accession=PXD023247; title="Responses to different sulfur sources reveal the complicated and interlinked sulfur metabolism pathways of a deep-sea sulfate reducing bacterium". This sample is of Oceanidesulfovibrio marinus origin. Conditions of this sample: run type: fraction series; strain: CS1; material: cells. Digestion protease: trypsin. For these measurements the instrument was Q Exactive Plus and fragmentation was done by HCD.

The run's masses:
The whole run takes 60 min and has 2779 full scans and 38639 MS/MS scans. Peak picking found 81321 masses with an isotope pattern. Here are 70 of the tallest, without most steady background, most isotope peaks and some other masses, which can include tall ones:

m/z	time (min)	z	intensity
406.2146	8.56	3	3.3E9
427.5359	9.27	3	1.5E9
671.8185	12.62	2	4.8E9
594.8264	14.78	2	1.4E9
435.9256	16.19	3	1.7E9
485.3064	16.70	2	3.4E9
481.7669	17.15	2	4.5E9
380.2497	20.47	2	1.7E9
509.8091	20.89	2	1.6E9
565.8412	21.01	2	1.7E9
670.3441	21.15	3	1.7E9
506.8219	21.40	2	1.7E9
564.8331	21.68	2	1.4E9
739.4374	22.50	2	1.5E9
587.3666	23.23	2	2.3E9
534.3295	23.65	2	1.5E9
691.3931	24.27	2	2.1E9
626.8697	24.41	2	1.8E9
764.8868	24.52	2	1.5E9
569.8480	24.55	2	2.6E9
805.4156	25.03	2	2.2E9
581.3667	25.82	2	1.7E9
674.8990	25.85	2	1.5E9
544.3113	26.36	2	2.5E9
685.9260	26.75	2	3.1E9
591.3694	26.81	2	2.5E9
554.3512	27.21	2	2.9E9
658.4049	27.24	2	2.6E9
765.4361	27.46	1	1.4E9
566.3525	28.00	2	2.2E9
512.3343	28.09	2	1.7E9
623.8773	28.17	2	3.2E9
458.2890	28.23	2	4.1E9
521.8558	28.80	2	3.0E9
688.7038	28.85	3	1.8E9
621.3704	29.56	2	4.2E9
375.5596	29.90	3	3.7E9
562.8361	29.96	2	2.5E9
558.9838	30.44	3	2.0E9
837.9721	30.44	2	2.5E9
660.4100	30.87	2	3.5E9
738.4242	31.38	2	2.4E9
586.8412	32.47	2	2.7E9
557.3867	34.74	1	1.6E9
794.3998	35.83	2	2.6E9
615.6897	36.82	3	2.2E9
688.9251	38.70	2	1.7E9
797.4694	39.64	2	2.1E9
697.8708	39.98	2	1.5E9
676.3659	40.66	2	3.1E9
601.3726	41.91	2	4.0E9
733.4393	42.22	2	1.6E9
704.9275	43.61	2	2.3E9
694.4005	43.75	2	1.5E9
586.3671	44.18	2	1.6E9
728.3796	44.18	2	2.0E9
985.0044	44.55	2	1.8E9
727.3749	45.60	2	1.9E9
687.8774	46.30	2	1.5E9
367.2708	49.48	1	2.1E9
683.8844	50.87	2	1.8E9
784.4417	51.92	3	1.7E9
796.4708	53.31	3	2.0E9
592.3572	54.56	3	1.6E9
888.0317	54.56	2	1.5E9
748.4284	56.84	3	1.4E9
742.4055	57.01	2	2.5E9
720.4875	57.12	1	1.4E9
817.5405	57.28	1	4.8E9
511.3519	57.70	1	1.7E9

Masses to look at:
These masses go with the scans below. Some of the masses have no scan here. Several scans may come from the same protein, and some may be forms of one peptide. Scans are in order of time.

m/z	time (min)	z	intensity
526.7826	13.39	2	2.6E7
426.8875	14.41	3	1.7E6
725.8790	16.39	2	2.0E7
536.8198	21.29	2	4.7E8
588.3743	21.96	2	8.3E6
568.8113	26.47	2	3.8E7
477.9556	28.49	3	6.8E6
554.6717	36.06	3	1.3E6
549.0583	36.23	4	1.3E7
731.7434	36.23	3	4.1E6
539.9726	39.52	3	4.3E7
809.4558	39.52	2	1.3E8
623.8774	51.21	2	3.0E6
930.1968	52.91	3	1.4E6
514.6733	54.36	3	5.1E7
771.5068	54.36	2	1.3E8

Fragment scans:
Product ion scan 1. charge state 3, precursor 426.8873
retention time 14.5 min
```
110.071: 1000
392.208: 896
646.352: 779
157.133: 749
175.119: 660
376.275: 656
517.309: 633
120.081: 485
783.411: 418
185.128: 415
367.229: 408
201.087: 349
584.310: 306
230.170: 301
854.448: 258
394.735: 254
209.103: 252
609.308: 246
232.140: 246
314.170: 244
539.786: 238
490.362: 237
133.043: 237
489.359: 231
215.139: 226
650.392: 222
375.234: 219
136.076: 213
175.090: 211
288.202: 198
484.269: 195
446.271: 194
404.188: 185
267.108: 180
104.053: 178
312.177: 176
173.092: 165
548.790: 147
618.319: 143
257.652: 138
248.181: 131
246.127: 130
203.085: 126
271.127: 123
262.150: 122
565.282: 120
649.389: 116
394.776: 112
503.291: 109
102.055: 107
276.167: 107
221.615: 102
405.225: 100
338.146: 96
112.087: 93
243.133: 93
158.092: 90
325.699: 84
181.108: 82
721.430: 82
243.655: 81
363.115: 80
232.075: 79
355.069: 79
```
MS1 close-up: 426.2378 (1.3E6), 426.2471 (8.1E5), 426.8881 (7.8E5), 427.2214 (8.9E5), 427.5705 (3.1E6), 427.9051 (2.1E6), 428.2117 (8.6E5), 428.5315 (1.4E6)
Best hit: [TMT6plex]-HFM[Oxidation]DQLSR (0.99)
Annotation:
- imm(H), 110.071
- y(1), 175.119
- imm(F), 120.081
- b(1), 367.229
- whole tag, 230.170
- y(3), 375.234
- imm(M), 104.053
- y(5), 618.319
- b(2) 2+, 257.652
- y(2), 262.150
- y(4), 503.291
- imm(R-NH3), 112.087
- y(1)-NH3, 158.092

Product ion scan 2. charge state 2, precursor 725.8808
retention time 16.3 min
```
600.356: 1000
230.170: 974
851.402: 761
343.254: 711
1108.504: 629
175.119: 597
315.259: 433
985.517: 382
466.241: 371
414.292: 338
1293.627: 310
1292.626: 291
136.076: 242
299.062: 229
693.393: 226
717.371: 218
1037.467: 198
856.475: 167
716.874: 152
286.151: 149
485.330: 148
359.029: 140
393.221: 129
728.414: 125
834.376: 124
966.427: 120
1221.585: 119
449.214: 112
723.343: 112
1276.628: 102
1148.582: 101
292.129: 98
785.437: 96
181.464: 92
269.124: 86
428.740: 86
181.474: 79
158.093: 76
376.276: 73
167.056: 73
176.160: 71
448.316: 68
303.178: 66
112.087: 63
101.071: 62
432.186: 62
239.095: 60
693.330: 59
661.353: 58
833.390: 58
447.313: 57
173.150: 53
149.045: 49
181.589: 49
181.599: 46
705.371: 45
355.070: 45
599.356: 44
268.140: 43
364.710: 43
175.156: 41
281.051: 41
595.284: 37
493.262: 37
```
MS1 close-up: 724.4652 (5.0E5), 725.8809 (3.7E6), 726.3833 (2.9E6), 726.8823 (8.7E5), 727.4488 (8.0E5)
Best hit: [TMT6plex]-IAADQGAEYQR (0.99)
Annotation:
- b(4), 600.356
- whole tag, 230.170
- y(7), 851.402
- b(1), 343.254
- y(10), 1108.504
- y(1), 175.119
- a(1), 315.259
- b(8), 985.517
- y(3), 466.241
- b(2), 414.292
- imm(Y), 136.076
- precursor-NH3 2+, 717.371
- y(9), 1037.467
- b(7), 856.475
- precursor-H2O 2+, 716.874
- y(2)-NH3, 286.151
- b(3), 485.330
- b(5), 728.414
- y(7)-NH3, 834.376
- y(8), 966.427
- y(3)-NH3, 449.214
- y(6), 723.343
- b(10), 1276.628
- b(9), 1148.582
- internal YQ, 292.129
- b(6), 785.437
- y(1)-NH3, 158.093
- y(2), 303.178
- imm(R-NH3), 112.087
- imm(Q), 101.071
- y(7)-H2O, 833.390
- y(4), 595.284

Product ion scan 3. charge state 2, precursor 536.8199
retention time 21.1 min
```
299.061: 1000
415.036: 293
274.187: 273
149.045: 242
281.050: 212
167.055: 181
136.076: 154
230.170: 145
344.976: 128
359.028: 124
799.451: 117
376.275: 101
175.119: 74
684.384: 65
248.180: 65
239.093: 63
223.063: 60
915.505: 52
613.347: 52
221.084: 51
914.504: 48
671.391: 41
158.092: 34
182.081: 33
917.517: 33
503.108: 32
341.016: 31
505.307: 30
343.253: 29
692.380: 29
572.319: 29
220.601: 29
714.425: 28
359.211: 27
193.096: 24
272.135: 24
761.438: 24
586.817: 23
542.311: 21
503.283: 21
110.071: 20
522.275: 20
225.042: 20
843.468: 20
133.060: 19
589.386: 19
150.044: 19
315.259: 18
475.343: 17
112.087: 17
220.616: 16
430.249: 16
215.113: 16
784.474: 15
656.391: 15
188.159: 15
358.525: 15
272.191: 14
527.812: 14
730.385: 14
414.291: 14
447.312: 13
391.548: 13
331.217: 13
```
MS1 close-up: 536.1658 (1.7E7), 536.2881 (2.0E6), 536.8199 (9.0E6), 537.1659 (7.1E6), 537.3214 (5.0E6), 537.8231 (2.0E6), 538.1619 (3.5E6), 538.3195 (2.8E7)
Best hit: [TMT6plex]-EAAAVLGGR (0.90)
Annotation:
- whole tag, 230.170
- y(1), 175.119
- b(5), 671.391
- y(1)-NH3, 158.092
- b(4), 572.319
- y(8), 714.425
- b(1), 359.211
- y(3)-NH3, 272.135
- imm(R-NH3), 112.087
- b(2), 430.249
- y(2)-NH3, 215.113
- b(6), 784.474
- precursor-H2O 2+, 527.812
- a(1), 331.217

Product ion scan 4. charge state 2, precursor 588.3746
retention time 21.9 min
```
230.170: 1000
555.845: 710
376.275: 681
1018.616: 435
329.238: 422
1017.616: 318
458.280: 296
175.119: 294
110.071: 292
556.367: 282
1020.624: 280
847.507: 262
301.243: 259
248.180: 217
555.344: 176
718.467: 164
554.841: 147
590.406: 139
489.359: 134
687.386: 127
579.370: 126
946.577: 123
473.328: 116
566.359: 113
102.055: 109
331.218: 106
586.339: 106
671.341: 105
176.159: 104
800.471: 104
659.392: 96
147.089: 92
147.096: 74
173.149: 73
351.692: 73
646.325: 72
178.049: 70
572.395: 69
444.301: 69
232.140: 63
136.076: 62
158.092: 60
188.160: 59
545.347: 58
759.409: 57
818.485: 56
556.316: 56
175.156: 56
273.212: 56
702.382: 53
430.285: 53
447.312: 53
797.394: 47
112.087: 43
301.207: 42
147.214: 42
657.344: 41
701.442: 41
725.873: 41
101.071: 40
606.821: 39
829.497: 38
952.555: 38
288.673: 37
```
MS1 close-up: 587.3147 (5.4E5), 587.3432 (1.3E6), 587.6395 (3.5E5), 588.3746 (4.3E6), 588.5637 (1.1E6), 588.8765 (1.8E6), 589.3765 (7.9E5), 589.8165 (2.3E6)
Best hit: none found

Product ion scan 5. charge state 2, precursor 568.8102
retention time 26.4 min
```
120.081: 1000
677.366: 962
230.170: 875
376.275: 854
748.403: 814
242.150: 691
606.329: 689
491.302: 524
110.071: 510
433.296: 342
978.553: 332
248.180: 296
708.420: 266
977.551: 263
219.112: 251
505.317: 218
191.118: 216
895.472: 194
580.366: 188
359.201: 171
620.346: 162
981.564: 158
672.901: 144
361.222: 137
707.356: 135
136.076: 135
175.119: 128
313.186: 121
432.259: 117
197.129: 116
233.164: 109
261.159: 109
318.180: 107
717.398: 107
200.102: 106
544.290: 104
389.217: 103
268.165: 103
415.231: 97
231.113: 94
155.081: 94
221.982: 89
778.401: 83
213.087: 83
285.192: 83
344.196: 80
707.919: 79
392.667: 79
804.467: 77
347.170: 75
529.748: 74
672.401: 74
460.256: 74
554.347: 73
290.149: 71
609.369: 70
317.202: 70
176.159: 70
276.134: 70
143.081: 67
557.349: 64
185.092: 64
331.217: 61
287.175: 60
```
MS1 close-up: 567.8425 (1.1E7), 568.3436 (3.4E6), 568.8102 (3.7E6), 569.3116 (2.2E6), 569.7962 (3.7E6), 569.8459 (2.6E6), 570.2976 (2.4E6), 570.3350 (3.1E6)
Best hit: AGLFAADDK[TMT6plex] (0.99)
Annotation:
- imm(F), 120.081
- y(4), 677.366
- whole tag, 230.170
- y(1), 376.275
- y(5), 748.403
- b(3), 242.150
- y(3), 606.329
- y(2), 491.302
- internal FA, 219.112
- internal FA-CO, 191.118
- y(6), 895.472
- a(4), 361.222
- a(5), 432.259
- internal LF-CO, 233.164
- internal LF, 261.159
- internal GLF, 318.180
- b(4), 389.217
- b(5), 460.256
- internal FAA, 290.149
- internal AA, 143.081

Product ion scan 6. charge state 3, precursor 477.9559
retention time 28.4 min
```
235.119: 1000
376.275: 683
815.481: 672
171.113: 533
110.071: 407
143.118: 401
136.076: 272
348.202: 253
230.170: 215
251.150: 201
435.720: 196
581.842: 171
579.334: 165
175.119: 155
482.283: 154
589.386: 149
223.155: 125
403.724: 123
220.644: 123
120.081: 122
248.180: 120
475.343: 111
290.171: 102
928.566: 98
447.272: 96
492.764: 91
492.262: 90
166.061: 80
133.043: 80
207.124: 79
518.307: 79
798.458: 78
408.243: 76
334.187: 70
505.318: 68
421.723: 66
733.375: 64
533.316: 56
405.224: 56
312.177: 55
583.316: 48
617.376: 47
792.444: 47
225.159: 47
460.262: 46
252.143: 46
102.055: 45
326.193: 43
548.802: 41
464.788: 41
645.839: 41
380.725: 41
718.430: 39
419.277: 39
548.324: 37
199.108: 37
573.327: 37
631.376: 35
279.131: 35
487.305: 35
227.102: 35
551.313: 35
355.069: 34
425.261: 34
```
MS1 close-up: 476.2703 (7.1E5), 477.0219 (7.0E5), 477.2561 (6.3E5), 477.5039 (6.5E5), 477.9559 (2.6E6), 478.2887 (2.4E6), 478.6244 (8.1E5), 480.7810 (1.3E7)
Best hit: VAVPHLPENVK[TMT6plex] (0.99)
Annotation:
- internal PH, 235.119
- y(1), 376.275
- y(5), 815.481
- b(2), 171.113
- imm(H), 110.071
- a(2), 143.118
- internal PHL, 348.202
- whole tag, 230.170
- internal HL, 251.150
- y(8) 2+, 581.842
- y(3), 589.386
- internal HL-CO, 223.155
- y(2), 475.343
- y(6), 928.566
- internal VPHL, 447.272
- internal PH-CO, 207.124
- y(5)-NH3, 798.458
- y(5) 2+, 408.243
- internal VPH, 334.187
- y(7) 2+, 533.316
- internal AVPH, 405.224
- b(6), 617.376
- imm(E), 102.055
- y(6) 2+, 464.788
- y(4), 718.430
- internal PE-CO, 199.108
- y(8)-NH3 2+, 573.327
- y(9) 2+, 631.376
- internal PE, 227.102

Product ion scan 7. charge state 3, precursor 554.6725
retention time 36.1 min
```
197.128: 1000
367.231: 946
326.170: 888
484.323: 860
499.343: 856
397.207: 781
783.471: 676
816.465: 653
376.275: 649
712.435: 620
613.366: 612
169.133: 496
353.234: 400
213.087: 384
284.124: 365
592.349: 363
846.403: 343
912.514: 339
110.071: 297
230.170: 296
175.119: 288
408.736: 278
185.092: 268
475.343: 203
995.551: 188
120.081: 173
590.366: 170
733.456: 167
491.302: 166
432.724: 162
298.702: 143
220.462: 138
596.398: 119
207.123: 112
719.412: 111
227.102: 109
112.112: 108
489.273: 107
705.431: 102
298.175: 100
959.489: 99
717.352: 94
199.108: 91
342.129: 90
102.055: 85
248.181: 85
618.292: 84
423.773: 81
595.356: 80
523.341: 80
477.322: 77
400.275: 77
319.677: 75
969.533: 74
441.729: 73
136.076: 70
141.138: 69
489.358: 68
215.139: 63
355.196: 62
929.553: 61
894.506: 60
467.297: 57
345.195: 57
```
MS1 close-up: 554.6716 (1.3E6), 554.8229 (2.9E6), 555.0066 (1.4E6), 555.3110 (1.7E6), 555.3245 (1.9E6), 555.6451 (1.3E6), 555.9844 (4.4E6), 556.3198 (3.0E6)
Best hit: [TMT6plex]-VAVPHLPEN[Deamidated]VK[TMT6plex] (0.99)
Annotation:
- b(5) 2+, 367.231
- b(3), 499.343
- y(5), 816.465
- y(1), 376.275
- y(6)-NH3, 912.514
- imm(H), 110.071
- whole tag, 230.170
- y(5) 2+, 408.736
- y(2), 475.343
- y(3), 590.366
- b(5), 733.456
- b(4), 596.398
- y(4), 719.412
- internal PEN[Deamidated], 342.129
- imm(E), 102.055
- b(6) 2+, 423.773
- b(2), 400.275
- y(6), 929.553

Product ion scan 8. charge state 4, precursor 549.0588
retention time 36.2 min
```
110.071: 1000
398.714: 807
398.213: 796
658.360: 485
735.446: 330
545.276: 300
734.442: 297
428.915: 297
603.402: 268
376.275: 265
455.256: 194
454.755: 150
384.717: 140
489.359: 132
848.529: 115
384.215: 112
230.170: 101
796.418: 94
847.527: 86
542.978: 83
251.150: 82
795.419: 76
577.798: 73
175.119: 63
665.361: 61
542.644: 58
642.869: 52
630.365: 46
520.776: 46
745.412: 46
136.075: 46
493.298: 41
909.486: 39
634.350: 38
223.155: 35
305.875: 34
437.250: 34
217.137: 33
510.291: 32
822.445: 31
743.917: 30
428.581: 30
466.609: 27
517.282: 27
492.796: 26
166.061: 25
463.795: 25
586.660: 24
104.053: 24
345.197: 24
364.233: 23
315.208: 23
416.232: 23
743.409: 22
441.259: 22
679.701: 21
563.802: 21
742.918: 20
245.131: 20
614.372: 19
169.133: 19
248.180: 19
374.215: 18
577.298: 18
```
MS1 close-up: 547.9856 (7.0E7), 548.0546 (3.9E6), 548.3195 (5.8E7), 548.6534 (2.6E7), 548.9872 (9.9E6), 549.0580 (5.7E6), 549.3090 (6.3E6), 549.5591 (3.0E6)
Best hit: [TMT6plex]-RAEK[TMT6plex]PEDLMDLYVR (0.90)
Annotation:
- b(7) 3+, 428.915
- whole tag, 230.170
- y(1), 175.119
- y(5), 665.361
- b(7) 2+, 642.869
- imm(Y), 136.075
- y(7), 909.486
- b(7)-NH3 2+, 634.350
- y(3), 437.250
- b(9) 3+, 510.291
- b(10) 2+, 822.445
- b(8) 3+, 466.609
- b(4)-NH3 2+, 463.795
- imm(M), 104.053
- b(4) 3+, 315.208

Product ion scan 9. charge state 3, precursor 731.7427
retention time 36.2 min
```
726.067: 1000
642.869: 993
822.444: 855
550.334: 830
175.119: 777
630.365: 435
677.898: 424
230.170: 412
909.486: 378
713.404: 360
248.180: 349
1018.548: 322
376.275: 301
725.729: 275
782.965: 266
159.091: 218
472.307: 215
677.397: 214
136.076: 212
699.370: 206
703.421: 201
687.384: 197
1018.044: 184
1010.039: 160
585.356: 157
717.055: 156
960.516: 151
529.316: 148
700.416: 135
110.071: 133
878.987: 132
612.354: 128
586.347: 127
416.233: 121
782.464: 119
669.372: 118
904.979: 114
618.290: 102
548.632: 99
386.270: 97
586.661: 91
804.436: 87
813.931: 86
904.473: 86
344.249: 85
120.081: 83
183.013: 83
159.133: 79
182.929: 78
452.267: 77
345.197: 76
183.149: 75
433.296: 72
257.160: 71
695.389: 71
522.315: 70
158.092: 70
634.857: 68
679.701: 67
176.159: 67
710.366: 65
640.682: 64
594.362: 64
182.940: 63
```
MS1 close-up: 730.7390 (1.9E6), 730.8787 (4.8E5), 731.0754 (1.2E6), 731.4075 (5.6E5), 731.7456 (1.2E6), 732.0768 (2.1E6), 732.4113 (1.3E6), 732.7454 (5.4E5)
Same neutral mass as scan 8, at another charge and at about the same time. The peaks in common include scan 8's b(7) 2+, b(10) 2+, y(1) and y(7).
Best hit: [TMT6plex]-RAEK[TMT6plex]PEDLMDLYVR (0.99)
Annotation:
- precursor-NH3 3+, 726.067
- b(7) 2+, 642.869
- b(10) 2+, 822.444
- y(4), 550.334
- y(1), 175.119
- whole tag, 230.170
- y(7), 909.486
- internal EK[TMT6plex]PE, 713.404
- b(4) 2+, 472.307
- imm(Y), 136.076
- b(6) 2+, 585.356
- b(12) 2+, 960.516
- b(11) 2+, 878.987
- b(3), 586.347
- y(13) 2+ isotope, 904.979
- b(1), 386.270
- y(11) 2+, 804.436
- b(10)-NH3 2+, 813.931
- y(13) 2+, 904.473
- y(2)-NH3, 257.160
- y(1)-NH3, 158.092

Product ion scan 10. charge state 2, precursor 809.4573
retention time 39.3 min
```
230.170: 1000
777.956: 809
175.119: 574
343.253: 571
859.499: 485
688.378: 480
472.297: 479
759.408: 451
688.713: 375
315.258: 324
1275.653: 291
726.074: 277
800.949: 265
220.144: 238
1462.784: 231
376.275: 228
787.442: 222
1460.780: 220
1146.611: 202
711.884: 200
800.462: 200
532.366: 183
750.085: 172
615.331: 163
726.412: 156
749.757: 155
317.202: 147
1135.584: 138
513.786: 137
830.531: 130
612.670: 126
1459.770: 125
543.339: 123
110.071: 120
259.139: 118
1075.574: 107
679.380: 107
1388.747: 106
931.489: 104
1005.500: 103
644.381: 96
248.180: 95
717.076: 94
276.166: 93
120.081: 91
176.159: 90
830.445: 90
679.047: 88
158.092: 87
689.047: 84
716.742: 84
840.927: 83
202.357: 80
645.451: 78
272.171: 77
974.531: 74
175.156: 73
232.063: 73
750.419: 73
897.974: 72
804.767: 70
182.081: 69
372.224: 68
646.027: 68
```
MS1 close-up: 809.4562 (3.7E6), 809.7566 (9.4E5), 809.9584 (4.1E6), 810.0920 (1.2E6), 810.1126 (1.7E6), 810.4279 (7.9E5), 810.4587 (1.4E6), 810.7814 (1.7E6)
Best hit: [TMT6plex]-IEATDATLNALTR (0.99)
Annotation:
- whole tag, 230.170
- y(1), 175.119
- b(1), 343.253
- y(8), 859.499
- b(2), 472.297
- b(5), 759.408
- a(1), 315.258
- y(12), 1275.653
- y(11), 1146.611
- y(2)-NH3, 259.139
- y(10), 1075.574
- b(7), 931.489
- b(4), 644.381
- y(2), 276.166
- b(6), 830.445
- y(1)-NH3, 158.092
- y(9), 974.531
- y(3)-NH3, 372.224

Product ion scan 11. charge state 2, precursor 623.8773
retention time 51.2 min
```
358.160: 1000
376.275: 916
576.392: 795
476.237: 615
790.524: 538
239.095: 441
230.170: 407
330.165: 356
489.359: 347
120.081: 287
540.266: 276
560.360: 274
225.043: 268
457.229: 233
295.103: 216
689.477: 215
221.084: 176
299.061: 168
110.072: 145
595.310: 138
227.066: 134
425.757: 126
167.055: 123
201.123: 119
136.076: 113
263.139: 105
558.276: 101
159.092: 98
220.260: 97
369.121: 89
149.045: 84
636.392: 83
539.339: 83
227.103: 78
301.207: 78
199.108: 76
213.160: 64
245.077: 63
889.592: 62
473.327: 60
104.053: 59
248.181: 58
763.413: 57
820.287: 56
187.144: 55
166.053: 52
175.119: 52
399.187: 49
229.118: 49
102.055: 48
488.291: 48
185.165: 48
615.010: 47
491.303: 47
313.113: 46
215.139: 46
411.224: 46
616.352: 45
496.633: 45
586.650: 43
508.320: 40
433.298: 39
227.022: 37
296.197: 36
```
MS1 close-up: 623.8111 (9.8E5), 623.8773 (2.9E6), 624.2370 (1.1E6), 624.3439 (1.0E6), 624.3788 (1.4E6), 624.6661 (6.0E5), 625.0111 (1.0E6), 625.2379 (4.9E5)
Best hit: [Acetyl]-SDLVTLSLK[TMT6plex] (0.99)
Annotation:
- b(3), 358.160
- y(1), 376.275
- y(3), 576.392
- y(5), 790.524
- whole tag, 230.170
- a(3), 330.165
- y(2), 489.359
- b(5)-H2O, 540.266
- b(4), 457.229
- y(4), 689.477
- b(2)-H2O, 227.066
- internal VT, 201.123
- b(5), 558.276
- internal LV, 213.160
- b(2), 245.077
- y(6), 889.592
- internal TL-CO, 187.144
- internal DL, 229.118
- a(1), 102.055
- internal LV-CO, 185.165
- internal TL, 215.139

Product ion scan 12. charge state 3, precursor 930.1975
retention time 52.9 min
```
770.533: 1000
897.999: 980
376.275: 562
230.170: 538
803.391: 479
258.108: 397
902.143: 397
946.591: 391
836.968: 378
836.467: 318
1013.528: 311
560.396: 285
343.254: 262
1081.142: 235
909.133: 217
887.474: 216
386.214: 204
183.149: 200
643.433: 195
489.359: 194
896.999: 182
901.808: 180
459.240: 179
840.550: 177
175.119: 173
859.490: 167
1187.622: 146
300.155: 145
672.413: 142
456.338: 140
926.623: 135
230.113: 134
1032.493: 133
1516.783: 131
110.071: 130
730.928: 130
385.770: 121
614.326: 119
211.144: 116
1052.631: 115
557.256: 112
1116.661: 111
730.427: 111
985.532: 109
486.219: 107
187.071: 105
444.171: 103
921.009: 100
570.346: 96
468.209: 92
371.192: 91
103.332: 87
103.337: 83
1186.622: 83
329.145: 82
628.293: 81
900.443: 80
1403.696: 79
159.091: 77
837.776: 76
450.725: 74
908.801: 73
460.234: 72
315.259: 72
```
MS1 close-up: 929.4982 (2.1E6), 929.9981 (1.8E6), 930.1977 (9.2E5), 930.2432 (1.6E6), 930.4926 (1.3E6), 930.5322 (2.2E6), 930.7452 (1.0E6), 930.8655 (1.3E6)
Best hit: ADALDAAGPDPDK[TMT6plex]PLWGVPIAIK[TMT6plex] (0.99)
Annotation:
- y(5), 770.533
- y(1), 376.275
- whole tag, 230.170
- b(3), 258.108
- y(13) 2+, 946.591
- y(3), 560.396
- y(16) 2+, 1081.142
- y(2), 489.359
- y(11) 2+, 840.550
- internal DAL, 300.155
- y(7), 926.623
- a(3), 230.113
- y(5) 2+, 385.770
- y(15) 2+, 1052.631
- b(6), 557.256
- y(17) 2+, 1116.661
- b(5), 486.219
- b(2), 187.071
- internal PDK[TMT6plex], 570.346
- b(5)-H2O, 468.209
- b(4), 371.192
- b(7), 628.293
- imm(W), 159.091

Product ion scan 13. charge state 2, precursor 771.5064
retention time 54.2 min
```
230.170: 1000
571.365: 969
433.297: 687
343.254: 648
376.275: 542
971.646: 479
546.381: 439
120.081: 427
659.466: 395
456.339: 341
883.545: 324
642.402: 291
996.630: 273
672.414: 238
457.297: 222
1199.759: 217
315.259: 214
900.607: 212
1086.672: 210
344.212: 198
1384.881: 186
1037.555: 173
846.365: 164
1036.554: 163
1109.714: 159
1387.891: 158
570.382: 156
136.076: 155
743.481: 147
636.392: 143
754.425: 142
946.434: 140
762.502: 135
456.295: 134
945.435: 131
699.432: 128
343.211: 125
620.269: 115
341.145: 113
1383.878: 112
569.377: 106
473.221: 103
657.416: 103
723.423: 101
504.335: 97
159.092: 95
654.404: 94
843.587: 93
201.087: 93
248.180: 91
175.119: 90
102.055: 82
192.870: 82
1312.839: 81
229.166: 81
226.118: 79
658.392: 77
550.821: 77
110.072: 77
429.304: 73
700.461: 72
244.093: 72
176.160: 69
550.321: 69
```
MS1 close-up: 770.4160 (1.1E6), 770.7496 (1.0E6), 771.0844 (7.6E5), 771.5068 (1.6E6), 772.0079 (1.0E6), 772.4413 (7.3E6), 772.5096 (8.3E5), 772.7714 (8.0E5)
Best hit: [TMT6plex]-LLDAGAIIIGK[TMT6plex] (0.99)
Annotation:
- whole tag, 230.170
- b(3), 571.365
- y(2), 433.297
- b(1), 343.254
- y(1), 376.275
- y(8), 971.646
- y(3), 546.381
- y(4), 659.466
- b(2), 456.339
- b(7), 883.545
- b(4), 642.402
- b(8), 996.630
- y(10), 1199.759
- a(1), 315.259
- y(7), 900.607
- y(9), 1086.672
- b(9), 1109.714
- precursor-H2O 2+, 762.502
- y(6), 843.587
- internal DAG, 244.093

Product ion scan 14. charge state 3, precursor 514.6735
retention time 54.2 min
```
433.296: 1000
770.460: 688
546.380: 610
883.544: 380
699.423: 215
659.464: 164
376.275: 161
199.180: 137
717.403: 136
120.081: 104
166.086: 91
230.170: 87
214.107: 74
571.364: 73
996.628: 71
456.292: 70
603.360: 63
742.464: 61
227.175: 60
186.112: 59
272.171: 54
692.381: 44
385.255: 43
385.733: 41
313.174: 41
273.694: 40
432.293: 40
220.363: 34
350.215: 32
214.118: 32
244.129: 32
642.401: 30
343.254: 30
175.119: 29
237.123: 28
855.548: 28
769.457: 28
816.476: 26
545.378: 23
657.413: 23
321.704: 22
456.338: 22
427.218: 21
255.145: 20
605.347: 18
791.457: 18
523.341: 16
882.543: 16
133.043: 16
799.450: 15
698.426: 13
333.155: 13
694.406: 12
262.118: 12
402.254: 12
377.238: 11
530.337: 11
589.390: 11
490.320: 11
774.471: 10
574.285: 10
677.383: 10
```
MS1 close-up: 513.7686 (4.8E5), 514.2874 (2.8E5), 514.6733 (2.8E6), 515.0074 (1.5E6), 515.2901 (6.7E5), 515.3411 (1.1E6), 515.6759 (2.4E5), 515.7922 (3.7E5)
The same neutral mass as scan 13, at another charge and at about the same time. The peaks in common include that scan's b(3), b(4), b(7), b(8), y(1), y(2), y(3) and y(4).
Best hit: [TMT6plex]-LLDAGAIIIGK[TMT6plex] (0.99)
Annotation:
- y(2), 433.296
- b(6), 770.460
- y(3), 546.380
- b(7), 883.544
- b(5), 699.423
- y(4), 659.464
- y(1), 376.275
- internal II-CO, 199.180
- whole tag, 230.170
- b(3), 571.364
- b(8), 996.628
- a(6), 742.464
- internal II, 227.175
- y(3) 2+, 273.694
- b(4), 642.401
- b(1), 343.254
- a(7), 855.548
- b(2), 456.338

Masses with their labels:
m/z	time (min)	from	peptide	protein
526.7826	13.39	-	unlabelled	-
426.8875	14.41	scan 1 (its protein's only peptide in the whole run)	[TMT6plex]-HFM[Oxidation]DQLSR	phosphoglycolate phosphatase (A0A6P1ZIB3) (rests on one peptide)
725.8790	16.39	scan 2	[TMT6plex]-IAADQGAEYQR	leuC
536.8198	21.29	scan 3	[TMT6plex]-EAAAVLGGR	leuC
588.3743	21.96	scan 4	unlabelled	-
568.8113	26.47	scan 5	AGLFAADDK[TMT6plex]	leuC
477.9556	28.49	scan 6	VAVPHLPENVK[TMT6plex]	leuC
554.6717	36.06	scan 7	[TMT6plex]-VAVPHLPEN[Deamidated]VK[TMT6plex]	leuC
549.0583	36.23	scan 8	[TMT6plex]-RAEK[TMT6plex]PEDLMDLYVR	gatA
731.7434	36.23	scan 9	[TMT6plex]-RAEK[TMT6plex]PEDLMDLYVR	gatA
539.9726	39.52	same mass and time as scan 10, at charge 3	[TMT6plex]-IEATDATLNALTR	gatA
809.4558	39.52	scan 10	[TMT6plex]-IEATDATLNALTR	gatA
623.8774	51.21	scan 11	[Acetyl]-SDLVTLSLK[TMT6plex]	gatA
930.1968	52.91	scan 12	ADALDAAGPDPDK[TMT6plex]PLWGVPIAIK[TMT6plex]	gatA
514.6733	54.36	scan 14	[TMT6plex]-LLDAGAIIIGK[TMT6plex]	gatA
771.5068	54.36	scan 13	[TMT6plex]-LLDAGAIIIGK[TMT6plex]	gatA

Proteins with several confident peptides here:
- Scans 2, 3, 5, 6 and 7: 4 peptides of 3-isopropylmalate dehydratase large subunit (leuC, A0A6P1ZH56). These scans cover residues 225-233, 249-259, 272-282 and 310-318 of its 419 residues.
- Scans 8, 9, 10, 11, 12, 13 and 14: 5 peptides of Glutamyl-tRNA(Gln) amidotransferase subunit A (gatA, A0ABX6NMF5). These scans cover residues 2-10, 34-46, 56-78, 110-120 and 333-346 of its 490 residues.